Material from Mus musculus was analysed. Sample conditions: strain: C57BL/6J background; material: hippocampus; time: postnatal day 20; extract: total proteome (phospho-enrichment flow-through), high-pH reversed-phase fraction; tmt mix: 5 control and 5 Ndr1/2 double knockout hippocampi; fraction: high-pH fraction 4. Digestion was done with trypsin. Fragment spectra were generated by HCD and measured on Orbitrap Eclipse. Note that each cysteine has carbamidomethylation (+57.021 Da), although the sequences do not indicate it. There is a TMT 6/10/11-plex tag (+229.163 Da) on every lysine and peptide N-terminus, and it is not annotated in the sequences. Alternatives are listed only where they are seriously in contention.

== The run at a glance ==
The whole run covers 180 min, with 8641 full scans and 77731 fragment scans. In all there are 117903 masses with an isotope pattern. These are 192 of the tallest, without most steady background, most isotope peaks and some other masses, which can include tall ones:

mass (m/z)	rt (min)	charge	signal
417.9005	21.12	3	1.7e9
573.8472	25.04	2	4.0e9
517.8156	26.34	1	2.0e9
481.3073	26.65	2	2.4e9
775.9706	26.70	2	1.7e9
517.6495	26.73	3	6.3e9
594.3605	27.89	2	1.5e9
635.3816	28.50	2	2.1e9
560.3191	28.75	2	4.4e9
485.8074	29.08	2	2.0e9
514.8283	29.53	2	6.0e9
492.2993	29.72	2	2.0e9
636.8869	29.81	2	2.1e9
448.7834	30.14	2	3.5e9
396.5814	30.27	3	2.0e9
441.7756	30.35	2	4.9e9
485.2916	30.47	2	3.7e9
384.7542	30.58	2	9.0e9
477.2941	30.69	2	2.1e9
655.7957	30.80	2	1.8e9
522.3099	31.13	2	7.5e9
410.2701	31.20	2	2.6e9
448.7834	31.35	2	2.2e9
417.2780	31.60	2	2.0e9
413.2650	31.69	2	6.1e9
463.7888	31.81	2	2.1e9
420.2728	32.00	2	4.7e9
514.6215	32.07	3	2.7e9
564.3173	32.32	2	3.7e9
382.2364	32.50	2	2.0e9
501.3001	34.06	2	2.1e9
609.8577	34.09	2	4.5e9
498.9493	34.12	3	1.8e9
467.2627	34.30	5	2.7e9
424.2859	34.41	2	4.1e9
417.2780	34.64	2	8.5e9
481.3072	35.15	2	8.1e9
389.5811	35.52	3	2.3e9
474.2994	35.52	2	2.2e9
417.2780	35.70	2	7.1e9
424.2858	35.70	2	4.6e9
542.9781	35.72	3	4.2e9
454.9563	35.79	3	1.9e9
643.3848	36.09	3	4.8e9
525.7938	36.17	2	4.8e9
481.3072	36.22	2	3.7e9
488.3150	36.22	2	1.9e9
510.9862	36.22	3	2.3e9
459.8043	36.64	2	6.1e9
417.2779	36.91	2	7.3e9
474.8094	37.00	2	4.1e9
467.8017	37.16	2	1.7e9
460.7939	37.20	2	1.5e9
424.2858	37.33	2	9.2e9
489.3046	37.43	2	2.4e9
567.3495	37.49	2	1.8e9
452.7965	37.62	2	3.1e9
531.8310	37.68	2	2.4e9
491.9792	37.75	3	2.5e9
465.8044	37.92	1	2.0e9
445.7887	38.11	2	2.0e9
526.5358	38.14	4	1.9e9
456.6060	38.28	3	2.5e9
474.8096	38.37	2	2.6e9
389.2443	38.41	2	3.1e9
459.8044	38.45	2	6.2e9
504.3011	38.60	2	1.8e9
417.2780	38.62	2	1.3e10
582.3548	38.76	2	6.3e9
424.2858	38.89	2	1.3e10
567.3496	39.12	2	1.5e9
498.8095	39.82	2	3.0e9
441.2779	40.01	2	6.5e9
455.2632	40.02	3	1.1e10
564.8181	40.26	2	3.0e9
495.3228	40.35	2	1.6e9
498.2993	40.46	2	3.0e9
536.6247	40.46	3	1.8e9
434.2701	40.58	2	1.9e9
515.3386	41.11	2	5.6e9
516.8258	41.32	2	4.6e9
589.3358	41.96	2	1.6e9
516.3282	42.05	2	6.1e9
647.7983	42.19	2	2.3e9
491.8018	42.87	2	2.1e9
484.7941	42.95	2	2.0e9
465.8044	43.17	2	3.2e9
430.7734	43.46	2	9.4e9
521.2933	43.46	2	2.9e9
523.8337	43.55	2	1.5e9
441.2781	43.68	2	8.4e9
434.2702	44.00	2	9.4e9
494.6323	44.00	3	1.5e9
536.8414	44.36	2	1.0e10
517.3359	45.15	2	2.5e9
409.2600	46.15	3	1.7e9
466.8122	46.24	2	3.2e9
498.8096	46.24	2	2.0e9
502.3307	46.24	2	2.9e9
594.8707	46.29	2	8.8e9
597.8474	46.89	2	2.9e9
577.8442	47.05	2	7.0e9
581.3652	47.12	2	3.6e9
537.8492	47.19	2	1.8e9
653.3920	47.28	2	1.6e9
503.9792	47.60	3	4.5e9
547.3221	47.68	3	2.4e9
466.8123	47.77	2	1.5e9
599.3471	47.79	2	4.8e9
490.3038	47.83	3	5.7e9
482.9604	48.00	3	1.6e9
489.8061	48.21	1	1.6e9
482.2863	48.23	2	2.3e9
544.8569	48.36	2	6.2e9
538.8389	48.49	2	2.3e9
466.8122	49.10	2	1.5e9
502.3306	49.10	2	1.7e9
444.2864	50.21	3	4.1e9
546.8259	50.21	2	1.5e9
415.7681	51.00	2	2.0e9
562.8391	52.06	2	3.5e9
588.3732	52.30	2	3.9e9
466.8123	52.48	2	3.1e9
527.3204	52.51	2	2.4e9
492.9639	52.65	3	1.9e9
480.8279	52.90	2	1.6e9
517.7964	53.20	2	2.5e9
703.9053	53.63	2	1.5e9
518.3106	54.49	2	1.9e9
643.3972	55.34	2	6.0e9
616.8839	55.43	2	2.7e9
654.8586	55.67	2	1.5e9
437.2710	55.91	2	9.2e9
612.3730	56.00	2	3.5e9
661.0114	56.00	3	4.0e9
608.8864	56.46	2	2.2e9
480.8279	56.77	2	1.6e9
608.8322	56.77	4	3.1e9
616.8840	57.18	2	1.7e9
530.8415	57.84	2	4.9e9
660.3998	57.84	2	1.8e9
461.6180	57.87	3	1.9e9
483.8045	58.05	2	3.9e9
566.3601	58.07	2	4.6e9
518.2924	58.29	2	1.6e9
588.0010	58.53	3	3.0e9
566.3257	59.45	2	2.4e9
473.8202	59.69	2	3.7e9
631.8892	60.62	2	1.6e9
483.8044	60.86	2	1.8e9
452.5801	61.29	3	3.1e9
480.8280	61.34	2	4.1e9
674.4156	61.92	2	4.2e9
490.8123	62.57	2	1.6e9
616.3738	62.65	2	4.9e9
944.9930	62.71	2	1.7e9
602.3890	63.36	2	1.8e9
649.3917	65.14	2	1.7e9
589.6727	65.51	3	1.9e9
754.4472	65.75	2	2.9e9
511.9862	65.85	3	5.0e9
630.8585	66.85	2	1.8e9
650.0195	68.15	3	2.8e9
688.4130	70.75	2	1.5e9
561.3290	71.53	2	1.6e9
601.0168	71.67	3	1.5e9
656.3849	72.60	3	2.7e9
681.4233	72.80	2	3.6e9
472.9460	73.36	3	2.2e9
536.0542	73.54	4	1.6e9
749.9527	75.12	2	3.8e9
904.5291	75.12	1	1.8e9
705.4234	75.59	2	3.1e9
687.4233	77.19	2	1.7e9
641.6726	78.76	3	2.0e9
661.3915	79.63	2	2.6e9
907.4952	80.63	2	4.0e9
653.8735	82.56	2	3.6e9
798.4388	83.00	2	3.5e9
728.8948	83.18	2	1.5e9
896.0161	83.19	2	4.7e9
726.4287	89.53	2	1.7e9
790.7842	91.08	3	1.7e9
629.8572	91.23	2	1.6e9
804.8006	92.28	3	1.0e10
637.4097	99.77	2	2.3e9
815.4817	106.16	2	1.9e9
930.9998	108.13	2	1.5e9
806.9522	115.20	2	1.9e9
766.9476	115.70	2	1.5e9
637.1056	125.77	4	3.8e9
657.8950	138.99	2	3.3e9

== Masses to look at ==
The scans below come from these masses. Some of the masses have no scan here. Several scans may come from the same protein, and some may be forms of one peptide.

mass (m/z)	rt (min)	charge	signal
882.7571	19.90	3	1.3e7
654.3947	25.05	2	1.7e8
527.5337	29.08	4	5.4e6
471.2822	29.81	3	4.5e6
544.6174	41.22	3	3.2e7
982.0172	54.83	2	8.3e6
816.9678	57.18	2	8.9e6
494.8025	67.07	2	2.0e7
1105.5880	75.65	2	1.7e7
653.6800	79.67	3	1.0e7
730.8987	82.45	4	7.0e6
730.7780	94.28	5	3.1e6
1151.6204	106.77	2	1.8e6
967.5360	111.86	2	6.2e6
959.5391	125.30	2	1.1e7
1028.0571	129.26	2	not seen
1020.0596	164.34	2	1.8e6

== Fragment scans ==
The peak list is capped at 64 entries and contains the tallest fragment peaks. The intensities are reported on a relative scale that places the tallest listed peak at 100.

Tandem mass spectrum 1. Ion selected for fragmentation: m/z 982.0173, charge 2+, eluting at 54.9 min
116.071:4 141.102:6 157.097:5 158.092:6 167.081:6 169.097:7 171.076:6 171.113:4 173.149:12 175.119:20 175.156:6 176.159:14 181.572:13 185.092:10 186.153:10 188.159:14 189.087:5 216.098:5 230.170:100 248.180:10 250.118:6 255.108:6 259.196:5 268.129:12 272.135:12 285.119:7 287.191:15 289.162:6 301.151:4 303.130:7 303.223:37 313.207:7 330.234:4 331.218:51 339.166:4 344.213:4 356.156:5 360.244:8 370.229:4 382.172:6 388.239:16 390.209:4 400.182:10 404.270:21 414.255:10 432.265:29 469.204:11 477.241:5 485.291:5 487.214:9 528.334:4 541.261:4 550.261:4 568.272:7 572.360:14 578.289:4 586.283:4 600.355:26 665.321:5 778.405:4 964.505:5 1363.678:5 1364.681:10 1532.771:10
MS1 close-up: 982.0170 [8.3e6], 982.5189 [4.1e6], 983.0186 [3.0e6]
Call: TTPAPSTNSVLSTSTNR (0.99)
Protein: Serine/threonine-protein kinase MARK2 (Mark2, Q05512)
Ion assignments:
158.092	y1-NH3
175.119	y1
230.170	cleaved tag
272.135	y2-NH3
285.119	int(STN-H2O)
289.162	y2
301.151	int(NSV)
303.130	int(STN)
303.223	a1
331.218	b1
390.209	y3
400.182	int(PSTN)
404.270	a2
414.255	b2-H2O
432.265	b2
477.241	y4
487.214	int(PSTNS)
568.272	int(PAPSTN)
572.360	a4
578.289	y5
586.283	int(PSTNSV)
600.355	b4
665.321	y6
778.405	y7
964.505	y9
1363.678	y13

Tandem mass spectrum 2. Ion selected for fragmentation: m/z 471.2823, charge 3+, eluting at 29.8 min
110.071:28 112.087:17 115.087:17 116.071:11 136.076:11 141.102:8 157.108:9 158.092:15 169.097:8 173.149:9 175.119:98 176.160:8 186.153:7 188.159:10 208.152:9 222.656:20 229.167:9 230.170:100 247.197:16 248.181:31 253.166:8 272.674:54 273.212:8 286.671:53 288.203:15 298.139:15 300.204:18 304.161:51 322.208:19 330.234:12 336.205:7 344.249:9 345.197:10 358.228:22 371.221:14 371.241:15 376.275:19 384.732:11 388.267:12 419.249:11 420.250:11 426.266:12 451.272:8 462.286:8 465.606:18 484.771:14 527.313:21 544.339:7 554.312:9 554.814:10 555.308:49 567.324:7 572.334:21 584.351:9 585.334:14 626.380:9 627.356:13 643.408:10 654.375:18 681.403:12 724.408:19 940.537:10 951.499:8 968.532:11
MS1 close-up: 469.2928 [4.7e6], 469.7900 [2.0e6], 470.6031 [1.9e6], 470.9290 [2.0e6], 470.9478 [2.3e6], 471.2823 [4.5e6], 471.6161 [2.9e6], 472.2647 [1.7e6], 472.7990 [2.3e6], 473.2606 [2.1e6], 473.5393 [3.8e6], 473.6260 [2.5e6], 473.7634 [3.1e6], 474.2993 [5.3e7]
Call: RGEVPAELRR (0.99)
Protein: NSFL1 cofactor p47 (Nsfl1c, Q9CZ44)
Ion assignments:
112.087	imm. R-NH3
157.108	y1-H2O
158.092	y1-NH3
175.119	y1
222.656	y3++
230.170	cleaved tag
286.671	b3++
298.139	int(PAE)
336.205	b4++
371.221	y6++
384.732	b5++
420.250	b6++
426.266	b2-NH3
465.606	precursor-NH3+++
484.771	b7++
544.339	a3
555.308	b3-NH3
567.324	int(PAELR)
572.334	b3
627.356	y5-NH3
654.375	b4-NH3
724.408	y6-NH3
940.537	a7
968.532	b7

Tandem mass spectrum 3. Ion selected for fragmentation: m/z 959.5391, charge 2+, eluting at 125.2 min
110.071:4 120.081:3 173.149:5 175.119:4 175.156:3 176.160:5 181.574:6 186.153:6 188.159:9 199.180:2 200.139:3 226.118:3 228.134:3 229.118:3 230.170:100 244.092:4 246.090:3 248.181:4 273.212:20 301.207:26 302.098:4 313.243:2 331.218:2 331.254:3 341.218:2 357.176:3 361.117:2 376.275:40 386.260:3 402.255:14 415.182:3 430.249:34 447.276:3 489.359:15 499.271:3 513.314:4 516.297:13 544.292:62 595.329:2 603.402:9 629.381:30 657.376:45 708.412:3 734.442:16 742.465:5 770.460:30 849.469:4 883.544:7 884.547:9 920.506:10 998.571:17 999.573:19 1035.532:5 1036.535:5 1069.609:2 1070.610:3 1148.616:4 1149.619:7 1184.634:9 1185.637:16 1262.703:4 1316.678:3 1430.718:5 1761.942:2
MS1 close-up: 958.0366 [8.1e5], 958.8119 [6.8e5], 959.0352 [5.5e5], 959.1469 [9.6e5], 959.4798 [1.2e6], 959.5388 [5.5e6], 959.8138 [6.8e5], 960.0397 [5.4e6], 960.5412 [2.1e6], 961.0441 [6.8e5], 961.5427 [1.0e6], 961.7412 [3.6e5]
Call: AENLLLDADMNIK (0.99)
Protein: Serine/threonine-protein kinase MARK2 (Mark2, Q05512) (or a close relative)
Ion assignments:
200.139	int(NL-CO)
228.134	int(NL)
229.118	int(LD)
230.170	cleaved tag
244.092	int(EN)
246.090	int(MN)
273.212	a1
301.207	b1
302.098	int(DAD)
341.218	int(NLL)
357.176	int(ENL)
361.117	int(DMN)
376.275	y1
402.255	a2
415.182	int(LDAD)
430.249	b2
489.359	y2
516.297	a3
544.292	b3
603.402	y3
629.381	a4
657.376	b4
734.442	y4
742.465	a5
770.460	b5
849.469	y5
883.544	b6
920.506	y6
998.571	b7
999.573	b7 13C
1035.532	y7
1036.535	y7 13C
1069.609	b8
1148.616	y8
1184.634	b9

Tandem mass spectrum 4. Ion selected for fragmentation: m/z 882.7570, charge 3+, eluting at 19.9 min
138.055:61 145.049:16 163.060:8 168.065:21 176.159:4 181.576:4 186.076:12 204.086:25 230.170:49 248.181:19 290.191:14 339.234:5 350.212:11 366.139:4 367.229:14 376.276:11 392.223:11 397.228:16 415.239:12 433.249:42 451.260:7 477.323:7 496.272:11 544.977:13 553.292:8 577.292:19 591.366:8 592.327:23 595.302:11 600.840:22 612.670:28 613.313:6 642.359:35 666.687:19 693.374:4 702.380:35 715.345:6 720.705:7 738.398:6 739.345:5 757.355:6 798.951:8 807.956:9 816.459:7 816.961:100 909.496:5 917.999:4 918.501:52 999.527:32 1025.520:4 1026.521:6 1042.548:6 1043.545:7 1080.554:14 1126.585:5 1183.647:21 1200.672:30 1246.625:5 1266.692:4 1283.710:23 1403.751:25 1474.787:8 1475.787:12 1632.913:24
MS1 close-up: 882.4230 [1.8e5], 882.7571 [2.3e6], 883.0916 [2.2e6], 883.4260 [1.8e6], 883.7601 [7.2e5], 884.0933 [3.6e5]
Call: unidentified

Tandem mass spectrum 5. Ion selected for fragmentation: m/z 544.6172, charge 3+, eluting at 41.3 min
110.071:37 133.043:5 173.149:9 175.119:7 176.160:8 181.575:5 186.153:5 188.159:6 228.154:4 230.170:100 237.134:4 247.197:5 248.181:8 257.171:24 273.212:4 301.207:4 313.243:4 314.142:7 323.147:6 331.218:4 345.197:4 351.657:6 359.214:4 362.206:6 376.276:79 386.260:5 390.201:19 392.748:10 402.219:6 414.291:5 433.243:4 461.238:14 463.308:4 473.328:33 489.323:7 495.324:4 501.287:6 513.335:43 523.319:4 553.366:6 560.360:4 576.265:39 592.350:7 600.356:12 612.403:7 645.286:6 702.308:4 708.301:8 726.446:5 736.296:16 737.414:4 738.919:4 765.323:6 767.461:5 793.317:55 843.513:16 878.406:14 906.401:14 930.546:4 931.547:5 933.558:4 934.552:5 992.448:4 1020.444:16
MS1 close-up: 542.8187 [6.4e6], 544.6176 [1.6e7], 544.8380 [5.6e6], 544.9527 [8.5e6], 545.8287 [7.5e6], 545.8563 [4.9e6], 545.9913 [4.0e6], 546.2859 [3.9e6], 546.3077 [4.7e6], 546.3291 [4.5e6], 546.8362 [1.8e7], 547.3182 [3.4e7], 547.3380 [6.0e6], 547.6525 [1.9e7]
Call: CADCGLNVHK (0.99)
Protein: N-chimaerin (Chn1, Q91V57)
Ion assignments:
110.071	imm. H
133.043	imm. C(cam)
230.170	cleaved tag
237.134	int(VH)
257.171	y2++
362.206	a1
376.276	y1
390.201	b1
433.243	a2
461.238	b2
495.324	y2-H2O
513.335	y2
576.265	b3
612.403	y3
708.301	a4
726.446	y4
736.296	b4
765.323	a5
793.317	b5
878.406	a6
906.401	b6
992.448	a7
1020.444	b7

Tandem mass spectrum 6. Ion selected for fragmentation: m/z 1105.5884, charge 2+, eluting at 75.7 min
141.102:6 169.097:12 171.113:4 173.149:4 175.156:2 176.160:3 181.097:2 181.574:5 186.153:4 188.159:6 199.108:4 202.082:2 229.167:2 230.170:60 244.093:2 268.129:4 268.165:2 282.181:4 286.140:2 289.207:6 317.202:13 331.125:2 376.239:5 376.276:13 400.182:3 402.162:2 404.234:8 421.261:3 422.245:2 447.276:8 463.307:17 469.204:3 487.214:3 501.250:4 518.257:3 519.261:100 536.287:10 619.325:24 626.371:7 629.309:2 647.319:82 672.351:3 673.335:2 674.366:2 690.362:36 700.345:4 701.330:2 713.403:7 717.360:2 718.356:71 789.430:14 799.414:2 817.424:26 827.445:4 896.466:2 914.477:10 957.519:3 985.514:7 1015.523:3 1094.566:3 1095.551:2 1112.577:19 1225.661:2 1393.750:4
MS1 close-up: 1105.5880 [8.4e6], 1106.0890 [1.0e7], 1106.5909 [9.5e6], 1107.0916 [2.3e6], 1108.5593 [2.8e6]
Call: SSDQAVPAIPTSNSYSK (0.99)
Protein: Serine/threonine-protein kinase MARK2 (Mark2, Q05512)
Ion assignments:
141.102	int(PA-CO)
169.097	int(PA)
171.113	int(AV)
181.097	int(PT-H2O)
199.108	int(PT)
202.082	int(SN)
230.170	cleaved tag
244.093	int(DQ)
268.129	int(PTS-H2O)
268.165	int(AVP)
282.181	int(PAI)
286.140	int(PTS)
289.207	a1
317.202	b1
331.125	int(SDQ)
376.239	a2
376.276	y1
400.182	int(PTSN)
402.162	int(SDQA)
404.234	b2
463.307	y2
487.214	int(PTSNS)
501.250	b3-H2O
519.261	b3
619.325	a4
626.371	y3
629.309	b4-H2O
647.319	b4
690.362	a5
700.345	b5-H2O
701.330	b5-NH3
713.403	y4
718.356	b5
789.430	a6
799.414	b6-H2O
817.424	b6
827.445	y5
896.466	b7-H2O
914.477	b7
957.519	a8
985.514	b8
1015.523	y7
1094.566	y8-H2O
1095.551	y8-NH3
1112.577	y8
1225.661	y9
1393.750	y11

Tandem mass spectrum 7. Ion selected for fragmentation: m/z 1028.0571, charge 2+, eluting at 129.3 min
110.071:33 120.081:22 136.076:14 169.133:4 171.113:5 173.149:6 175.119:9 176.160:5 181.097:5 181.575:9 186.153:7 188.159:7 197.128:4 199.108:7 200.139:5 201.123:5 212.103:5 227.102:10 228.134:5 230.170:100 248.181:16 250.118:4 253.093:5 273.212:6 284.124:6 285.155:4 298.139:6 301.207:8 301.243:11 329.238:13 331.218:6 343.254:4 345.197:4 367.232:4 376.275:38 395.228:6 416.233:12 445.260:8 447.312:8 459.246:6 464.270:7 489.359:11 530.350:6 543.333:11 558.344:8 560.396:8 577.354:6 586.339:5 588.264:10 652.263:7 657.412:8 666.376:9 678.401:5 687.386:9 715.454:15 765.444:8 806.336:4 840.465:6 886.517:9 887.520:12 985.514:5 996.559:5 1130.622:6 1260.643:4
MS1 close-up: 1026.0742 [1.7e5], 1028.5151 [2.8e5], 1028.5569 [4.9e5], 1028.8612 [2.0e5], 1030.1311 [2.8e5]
Call: VVDM(+15.99)VDVTEDFLAK (0.90)
Protein: N-terminal Xaa-Pro-Lys N-methyltransferase 1 (Ntmt1, Q8R2U4)
Ion assignments:
120.081	imm. F
230.170	cleaved tag
301.243	a1
329.238	b1
376.275	y1
447.312	y2
543.333	b3
560.396	y3
840.465	b6-CH4SO
985.514	b7-H2O

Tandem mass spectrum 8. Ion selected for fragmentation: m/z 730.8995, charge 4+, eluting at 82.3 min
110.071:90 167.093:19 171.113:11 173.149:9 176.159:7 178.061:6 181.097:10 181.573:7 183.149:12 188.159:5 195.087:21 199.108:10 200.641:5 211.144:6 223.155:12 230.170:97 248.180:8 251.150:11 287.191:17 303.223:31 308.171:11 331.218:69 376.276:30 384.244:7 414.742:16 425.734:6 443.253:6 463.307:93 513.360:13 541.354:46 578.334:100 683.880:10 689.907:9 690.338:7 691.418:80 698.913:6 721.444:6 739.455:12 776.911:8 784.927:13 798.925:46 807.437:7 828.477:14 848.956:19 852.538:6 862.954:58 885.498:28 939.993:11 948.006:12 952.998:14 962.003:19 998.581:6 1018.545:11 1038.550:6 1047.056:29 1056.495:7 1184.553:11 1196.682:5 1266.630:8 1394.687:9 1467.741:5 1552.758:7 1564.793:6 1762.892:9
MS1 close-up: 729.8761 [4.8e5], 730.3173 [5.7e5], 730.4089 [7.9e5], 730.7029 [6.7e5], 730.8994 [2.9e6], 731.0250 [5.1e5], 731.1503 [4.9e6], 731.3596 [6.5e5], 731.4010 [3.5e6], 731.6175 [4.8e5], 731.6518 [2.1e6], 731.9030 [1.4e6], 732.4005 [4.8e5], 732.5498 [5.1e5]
Call: TPLPTLNERDTEQPTLGHLDSK (0.99)
Protein: Serine/threonine-protein kinase MARK2 (Mark2, Q05512)
Ion assignments:
110.071	imm. H
167.093	int(GH-CO)
171.113	int(LG)
181.097	int(PT-H2O)
183.149	int(PL-CO)
195.087	int(GH)
199.108	int(PT)
211.144	int(PL)
223.155	y2-H2O++
230.170	cleaved tag
251.150	int(HL)
303.223	a1
308.171	int(LGH)
331.218	b1
376.276	y1
414.742	y5++
443.253	y6++
463.307	y2
513.360	a3
541.354	b3
578.334	y3
683.880	b10++
691.418	y4
721.444	b5-H2O
739.455	b5
798.925	b12++
828.477	y5
852.538	b6
862.954	b13++
885.498	y6
952.998	b15-H2O++
962.003	b15++
998.581	y7
1018.545	b16++
1038.550	b17-NH3++
1047.056	b17++
1196.682	y9

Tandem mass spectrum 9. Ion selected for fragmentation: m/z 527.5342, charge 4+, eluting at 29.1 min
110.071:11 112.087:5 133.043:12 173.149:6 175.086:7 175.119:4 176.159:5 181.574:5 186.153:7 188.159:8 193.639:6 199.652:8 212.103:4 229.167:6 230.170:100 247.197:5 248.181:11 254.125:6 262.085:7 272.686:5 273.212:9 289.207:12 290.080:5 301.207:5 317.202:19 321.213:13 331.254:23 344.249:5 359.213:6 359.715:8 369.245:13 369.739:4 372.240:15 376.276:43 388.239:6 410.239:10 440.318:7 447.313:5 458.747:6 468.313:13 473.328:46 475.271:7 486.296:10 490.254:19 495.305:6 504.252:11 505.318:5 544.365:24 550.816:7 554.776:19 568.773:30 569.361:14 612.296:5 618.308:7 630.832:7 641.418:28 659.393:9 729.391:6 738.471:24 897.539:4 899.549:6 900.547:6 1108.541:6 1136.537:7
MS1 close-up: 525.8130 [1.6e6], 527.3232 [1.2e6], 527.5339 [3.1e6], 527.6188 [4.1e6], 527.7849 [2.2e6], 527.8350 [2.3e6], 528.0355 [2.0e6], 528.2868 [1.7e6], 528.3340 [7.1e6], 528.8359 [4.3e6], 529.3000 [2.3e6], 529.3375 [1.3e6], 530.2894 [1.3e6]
Call: RVTCTCEVENRPK (0.99)
Protein: N-chimaerin (Chn1, Q91V57)
Ion assignments:
112.087	imm. R-NH3
133.043	imm. C(cam)
193.639	b1++
230.170	cleaved tag
372.240	y4++
376.276	y1
468.313	b2-NH3
473.328	y2
486.296	y6++
504.252	b6++
550.816	y7++
568.773	b7++
569.361	b3-NH3
618.308	b8++
630.832	y8++
729.391	b4-NH3
1108.541	a7
1136.537	b7

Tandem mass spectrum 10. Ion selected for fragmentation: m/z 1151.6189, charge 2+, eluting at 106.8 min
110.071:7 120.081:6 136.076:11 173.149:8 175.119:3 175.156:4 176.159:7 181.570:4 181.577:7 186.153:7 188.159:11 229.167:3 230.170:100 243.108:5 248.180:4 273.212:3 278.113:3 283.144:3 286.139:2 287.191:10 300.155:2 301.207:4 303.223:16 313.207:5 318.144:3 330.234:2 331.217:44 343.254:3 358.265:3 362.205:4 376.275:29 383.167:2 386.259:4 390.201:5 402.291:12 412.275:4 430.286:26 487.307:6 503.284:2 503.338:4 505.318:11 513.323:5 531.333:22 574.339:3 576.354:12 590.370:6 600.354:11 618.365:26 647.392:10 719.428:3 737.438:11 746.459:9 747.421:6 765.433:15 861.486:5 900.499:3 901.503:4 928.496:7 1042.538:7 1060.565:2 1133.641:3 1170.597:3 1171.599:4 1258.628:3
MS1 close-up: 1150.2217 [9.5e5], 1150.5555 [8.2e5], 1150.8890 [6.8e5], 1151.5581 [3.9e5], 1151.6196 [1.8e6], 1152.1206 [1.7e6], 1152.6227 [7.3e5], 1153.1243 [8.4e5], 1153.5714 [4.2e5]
Call: TVTSFYNQSAIDVAAEK (0.99)
Protein: Branched-chain alpha-ketoacid dehydrogenase kinase (Bckdk, O55028)
Ion assignments:
120.081	imm. F
136.076	imm. Y
230.170	cleaved tag
243.108	int(NQ)
278.113	int(YN)
286.139	int(DVA)
300.155	int(AID)
303.223	a1
331.217	b1
358.265	y1-H2O
376.275	y1
402.291	a2
412.275	b2-H2O
430.286	b2
487.307	y2-H2O
503.338	a3
505.318	y2
513.323	b3-H2O
531.333	b3
576.354	y3
590.370	a4
600.354	b4-H2O
618.365	b4
647.392	y4
737.438	a5
746.459	y5
747.421	b5-H2O
765.433	b5
861.486	y6
900.499	a6
901.503	a6 13C
928.496	b6
1042.538	b7
1170.597	b8
1171.599	b8 13C

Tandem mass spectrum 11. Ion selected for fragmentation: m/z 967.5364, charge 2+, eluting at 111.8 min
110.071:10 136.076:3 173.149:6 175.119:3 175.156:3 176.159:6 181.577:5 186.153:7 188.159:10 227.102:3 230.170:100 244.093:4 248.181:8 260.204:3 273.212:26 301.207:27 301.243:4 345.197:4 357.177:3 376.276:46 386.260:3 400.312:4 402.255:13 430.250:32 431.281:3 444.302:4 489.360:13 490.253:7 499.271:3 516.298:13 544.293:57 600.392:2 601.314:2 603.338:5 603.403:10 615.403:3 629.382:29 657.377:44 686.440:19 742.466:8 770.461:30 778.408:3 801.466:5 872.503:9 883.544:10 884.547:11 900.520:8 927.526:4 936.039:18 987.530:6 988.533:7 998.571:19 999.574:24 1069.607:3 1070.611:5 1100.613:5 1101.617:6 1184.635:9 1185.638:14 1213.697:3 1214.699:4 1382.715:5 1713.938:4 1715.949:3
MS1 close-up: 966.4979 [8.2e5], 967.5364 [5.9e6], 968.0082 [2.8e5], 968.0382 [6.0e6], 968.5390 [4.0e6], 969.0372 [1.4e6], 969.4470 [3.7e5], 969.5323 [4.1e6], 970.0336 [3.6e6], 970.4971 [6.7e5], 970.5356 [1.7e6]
Compared with scan 3, this peptide measures about 15.99 Da heavier. Recurring here: scan 3's b5, b6, b7, b8, b9, y1, y2 and y3.
Call: AENLLLDADM(+15.99)NIK (0.99)
Protein: Serine/threonine-protein kinase MARK2 (Mark2, Q05512) (or a close relative)
Ion assignments:
230.170	cleaved tag
244.093	int(EN)
273.212	a1
301.207	b1
357.177	int(ENL)
376.276	y1
402.255	a2
430.250	b2
489.360	y2
516.298	a3
544.293	b3
603.403	y3
629.382	a4
657.377	b4
686.440	y4-CH4SO
742.466	a5
770.461	b5
801.466	y5-CH4SO
872.503	y6-CH4SO
883.544	b6
884.547	b6 13C
987.530	y7-CH4SO
988.533	y7-CH4SO 13C
998.571	b7
999.574	b7 13C
1069.607	b8
1100.613	y8-CH4SO
1101.617	y8-CH4SO 13C
1184.635	b9
1213.697	y9-CH4SO
1214.699	y9-CH4SO 13C

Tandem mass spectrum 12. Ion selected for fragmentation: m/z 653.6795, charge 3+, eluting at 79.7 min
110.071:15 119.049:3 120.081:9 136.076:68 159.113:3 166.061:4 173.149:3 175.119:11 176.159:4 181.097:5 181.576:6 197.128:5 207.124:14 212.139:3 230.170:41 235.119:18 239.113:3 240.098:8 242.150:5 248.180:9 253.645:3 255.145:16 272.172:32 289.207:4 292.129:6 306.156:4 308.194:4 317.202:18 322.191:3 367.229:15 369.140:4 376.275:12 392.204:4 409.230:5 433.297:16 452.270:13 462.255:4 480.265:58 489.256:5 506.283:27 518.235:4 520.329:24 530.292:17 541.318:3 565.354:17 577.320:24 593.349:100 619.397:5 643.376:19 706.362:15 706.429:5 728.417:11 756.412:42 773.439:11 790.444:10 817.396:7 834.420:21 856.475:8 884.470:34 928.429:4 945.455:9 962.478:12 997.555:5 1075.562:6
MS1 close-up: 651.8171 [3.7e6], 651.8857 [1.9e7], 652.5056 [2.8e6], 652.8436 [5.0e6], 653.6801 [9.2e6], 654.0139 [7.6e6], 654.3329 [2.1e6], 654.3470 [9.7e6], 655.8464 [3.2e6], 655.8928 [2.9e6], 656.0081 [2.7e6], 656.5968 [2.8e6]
Call: SYLYQLQQEAPHPR (0.99)
Protein: N-chimaerin (Chn1, Q91V57)
Ion assignments:
110.071	imm. H
136.076	imm. Y
175.119	y1
207.124	int(PH-CO)
230.170	cleaved tag
235.119	int(PH)
242.150	int(QL)
253.645	y4++
255.145	y2-NH3
272.172	y2
289.207	a1
292.129	int(YQ)
306.156	int(APH)
317.202	b1
392.204	y3-NH3
409.230	y3
452.270	a2
462.255	b2-H2O
480.265	b2
489.256	y4-NH3
506.283	y4
565.354	a3
577.320	y5
593.349	b3
706.362	y6
728.417	a4
756.412	b4
817.396	y7-NH3
834.420	y7
856.475	a5
884.470	b5
945.455	y8-NH3
962.478	y8
997.555	b6
1075.562	y9
Probable second peptide in the scan: HYLFYDGESVSGK [z=3] - y1 376.275, y2 433.297, y3 520.329, b2 530.292, y4 619.397, b3 643.376, y5 706.429, b4 790.444

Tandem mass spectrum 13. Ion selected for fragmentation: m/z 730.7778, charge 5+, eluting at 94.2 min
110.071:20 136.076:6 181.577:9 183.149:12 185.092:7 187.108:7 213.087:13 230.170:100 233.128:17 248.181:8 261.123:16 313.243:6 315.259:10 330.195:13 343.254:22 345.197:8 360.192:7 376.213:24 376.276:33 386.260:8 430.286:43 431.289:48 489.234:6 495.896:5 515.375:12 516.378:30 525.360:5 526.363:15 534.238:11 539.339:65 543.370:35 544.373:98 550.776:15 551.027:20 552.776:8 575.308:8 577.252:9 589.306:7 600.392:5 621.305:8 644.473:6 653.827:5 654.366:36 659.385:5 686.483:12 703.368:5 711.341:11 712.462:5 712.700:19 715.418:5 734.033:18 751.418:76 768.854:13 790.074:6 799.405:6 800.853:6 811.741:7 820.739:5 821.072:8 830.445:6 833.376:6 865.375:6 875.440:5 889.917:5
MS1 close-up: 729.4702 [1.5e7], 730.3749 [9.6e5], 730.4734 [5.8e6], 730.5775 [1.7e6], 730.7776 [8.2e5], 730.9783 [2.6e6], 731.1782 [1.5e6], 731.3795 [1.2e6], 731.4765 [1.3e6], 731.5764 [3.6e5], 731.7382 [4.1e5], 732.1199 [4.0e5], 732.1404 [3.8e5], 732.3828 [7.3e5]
Call: DRW(+15.99)MNVGHEDDELKPYVEPLPDYK via the M+1 peak (0.50); alternatively DRWM(+15.99)NVGHEDDELKPYVEPLPDYK via the M+1 peak (0.50)
Localization is not certain.
Protein: Serine/threonine-protein kinase MARK2 (Mark2, Q05512)
Ion assignments under the best match:
110.071	imm. H
136.076	imm. Y
230.170	cleaved tag
345.197	b1
360.192	int(PYV)
376.213	y4++
376.276	y1
489.234	int(PYVE)
495.896	b10+++
534.238	b11+++
539.339	y2
552.776	b7++
577.252	b12+++
600.392	int(ELK)
621.305	b8++
654.366	y3
703.368	b3
715.418	int(DELK)
734.033	b14+++
751.418	y4
800.853	b11++
820.739	b16+++
821.072	b16+++ 13C
865.375	b12++

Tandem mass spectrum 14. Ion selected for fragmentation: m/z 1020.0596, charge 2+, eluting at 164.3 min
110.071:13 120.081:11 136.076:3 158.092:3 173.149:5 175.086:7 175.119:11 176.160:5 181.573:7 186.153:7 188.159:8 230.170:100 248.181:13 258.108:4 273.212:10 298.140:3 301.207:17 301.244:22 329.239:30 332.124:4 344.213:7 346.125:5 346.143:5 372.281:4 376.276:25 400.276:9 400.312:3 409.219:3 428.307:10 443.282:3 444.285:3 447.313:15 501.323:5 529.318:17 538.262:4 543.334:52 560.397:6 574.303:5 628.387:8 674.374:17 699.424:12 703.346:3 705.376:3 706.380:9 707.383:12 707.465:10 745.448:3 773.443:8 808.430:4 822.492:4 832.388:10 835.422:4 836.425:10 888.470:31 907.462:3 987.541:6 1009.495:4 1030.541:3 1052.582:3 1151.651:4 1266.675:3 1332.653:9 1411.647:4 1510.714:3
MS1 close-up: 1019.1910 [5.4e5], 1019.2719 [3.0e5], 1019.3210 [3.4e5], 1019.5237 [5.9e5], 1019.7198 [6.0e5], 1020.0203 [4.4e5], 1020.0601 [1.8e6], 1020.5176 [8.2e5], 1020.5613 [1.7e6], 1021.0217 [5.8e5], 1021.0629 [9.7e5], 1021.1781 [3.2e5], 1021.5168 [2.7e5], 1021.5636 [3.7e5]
Relative to scan 7, the neutral mass is about 15.99 Da lighter. Shared peaks include scan 7's b1, b3, y1, y2 and y3.
Call: VVDMVDVTEDFLAK (0.99)
Protein: N-terminal Xaa-Pro-Lys N-methyltransferase 1 (Ntmt1, Q8R2U4)
Ion assignments:
120.081	imm. F
230.170	cleaved tag
301.244	a1
329.239	b1
346.125	int(TED)
346.143	int(VDM)
376.276	y1
400.312	a2
428.307	b2
447.313	y2
543.334	b3
560.397	y3
674.374	b4
707.465	y4
745.448	a5
773.443	b5
822.492	y5
888.470	b6
987.541	b7
1052.582	y7
1151.651	y8
1266.675	y9
1332.653	b10

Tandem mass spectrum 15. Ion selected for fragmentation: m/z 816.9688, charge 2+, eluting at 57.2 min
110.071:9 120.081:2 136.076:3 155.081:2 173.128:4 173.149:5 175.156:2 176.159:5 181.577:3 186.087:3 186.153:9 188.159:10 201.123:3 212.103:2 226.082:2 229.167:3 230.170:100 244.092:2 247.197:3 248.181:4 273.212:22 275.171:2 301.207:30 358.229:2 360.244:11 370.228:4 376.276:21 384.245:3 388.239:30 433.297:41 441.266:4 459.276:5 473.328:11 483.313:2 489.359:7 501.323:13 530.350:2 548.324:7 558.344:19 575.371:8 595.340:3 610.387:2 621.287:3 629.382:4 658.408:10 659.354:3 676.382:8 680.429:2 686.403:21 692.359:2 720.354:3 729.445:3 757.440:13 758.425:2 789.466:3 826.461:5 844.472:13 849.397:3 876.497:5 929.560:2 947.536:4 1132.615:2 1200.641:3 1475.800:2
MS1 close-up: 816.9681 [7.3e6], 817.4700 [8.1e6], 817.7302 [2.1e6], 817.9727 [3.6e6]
Call: ASLGQASIQN(+0.98)GK (0.99)
Protein: Serine/threonine-protein kinase MARK2 (Mark2, Q05512)
Ion assignments:
173.128	int(SL-CO)
186.087	int(GQ)
201.123	int(SL)
230.170	cleaved tag
244.092	int(QN(+0.98))
273.212	a1
301.207	b1
360.244	a2
370.228	b2-H2O
376.276	y1
388.239	b2
433.297	y2
473.328	a3
483.313	b3-H2O
501.323	b3
530.350	a4
548.324	y3
558.344	b4
658.408	a5
659.354	y4-NH3
676.382	y4
686.403	b5
729.445	a6
757.440	b6
789.466	y5
826.461	b7-H2O
844.472	b7
876.497	y6
947.536	y7
1132.615	y9
1200.641	b10

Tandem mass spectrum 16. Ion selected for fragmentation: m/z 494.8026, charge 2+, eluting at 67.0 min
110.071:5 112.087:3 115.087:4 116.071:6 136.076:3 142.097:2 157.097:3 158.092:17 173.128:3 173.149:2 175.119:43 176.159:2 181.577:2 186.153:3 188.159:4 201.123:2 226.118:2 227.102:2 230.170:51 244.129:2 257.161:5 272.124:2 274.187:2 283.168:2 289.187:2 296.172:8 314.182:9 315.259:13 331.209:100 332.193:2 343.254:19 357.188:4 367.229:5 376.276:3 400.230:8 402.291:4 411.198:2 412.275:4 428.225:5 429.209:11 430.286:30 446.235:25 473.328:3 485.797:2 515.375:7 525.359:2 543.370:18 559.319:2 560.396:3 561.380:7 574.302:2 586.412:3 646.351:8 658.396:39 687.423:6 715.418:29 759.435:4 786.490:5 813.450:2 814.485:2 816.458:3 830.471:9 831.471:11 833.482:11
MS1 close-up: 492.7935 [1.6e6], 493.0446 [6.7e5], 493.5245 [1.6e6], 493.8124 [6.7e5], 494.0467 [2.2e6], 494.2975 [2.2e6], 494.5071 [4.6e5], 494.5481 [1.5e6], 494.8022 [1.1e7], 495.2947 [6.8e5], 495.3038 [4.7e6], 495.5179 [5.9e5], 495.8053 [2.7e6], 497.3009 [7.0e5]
Call: LSLN(+0.98)GVR (0.99)
Protein: Serine/threonine-protein kinase MARK2 (Mark2, Q05512) (or a close relative)
Ion assignments:
112.087	imm. R-NH3
157.097	int(GV)
158.092	y1-NH3
173.128	int(SL-CO)
175.119	y1
201.123	int(SL)
230.170	cleaved tag
257.161	y2-NH3
272.124	int(N(+0.98)GV)
274.187	y2
314.182	y3-NH3
315.259	a1
331.209	y3
343.254	b1
402.291	a2
412.275	b2-H2O
428.225	y4-H2O
429.209	y4-NH3
430.286	b2
446.235	y4
485.797	precursor-H2O++
515.375	a3
525.359	b3-H2O
543.370	b3
559.319	y5
646.351	y6
658.396	b4
687.423	a5
715.418	b5
786.490	a6
814.485	b6

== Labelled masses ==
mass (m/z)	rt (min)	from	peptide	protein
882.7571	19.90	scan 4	unassigned	-
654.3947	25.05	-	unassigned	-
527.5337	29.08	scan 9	RVTCTCEVENRPK	Chn1
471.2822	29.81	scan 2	RGEVPAELRR	Nsfl1c
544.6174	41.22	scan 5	CADCGLNVHK	Chn1
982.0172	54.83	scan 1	TTPAPSTNSVLSTSTNR	Mark2
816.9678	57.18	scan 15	ASLGQASIQN(+0.98)GK	Mark2
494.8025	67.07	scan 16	LSLN(+0.98)GVR	Mark2 (or a close relative)
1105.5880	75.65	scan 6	SSDQAVPAIPTSNSYSK	Mark2
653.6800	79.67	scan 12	SYLYQLQQEAPHPR	Chn1
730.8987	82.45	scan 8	TPLPTLNERDTEQPTLGHLDSK	Mark2
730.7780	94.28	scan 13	DRW(+15.99)MNVGHEDDELKPYVEPLPDYK via the M+1 peak (site uncertain)	Mark2
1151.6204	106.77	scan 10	TVTSFYNQSAIDVAAEK	Bckdk
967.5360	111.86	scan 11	AENLLLDADM(+15.99)NIK	Mark2 (or a close relative)
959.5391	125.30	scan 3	AENLLLDADMNIK	Mark2 (or a close relative)
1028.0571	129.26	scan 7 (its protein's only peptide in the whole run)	VVDM(+15.99)VDVTEDFLAK	Ntmt1 (rests on one peptide)
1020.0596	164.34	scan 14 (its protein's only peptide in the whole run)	VVDMVDVTEDFLAK	Ntmt1 (rests on one peptide)

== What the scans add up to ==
- Scans 1, 3, 6, 8, 11, 13, 15 and 16: 7 peptides of Serine/threonine-protein kinase MARK2 (Mark2, Q05512). These scans cover residues 6-27, 178-190, 301-324, 408-424, 463-479, 489-500 and 746-752 of its 776 residues. 2 of the peptides could also come from a close relative.
- Scans 5, 9 and 12: 3 peptides of N-chimaerin (Chn1, Q91V57). These scans cover residues 18-44 and 236-245 of its 459 residues.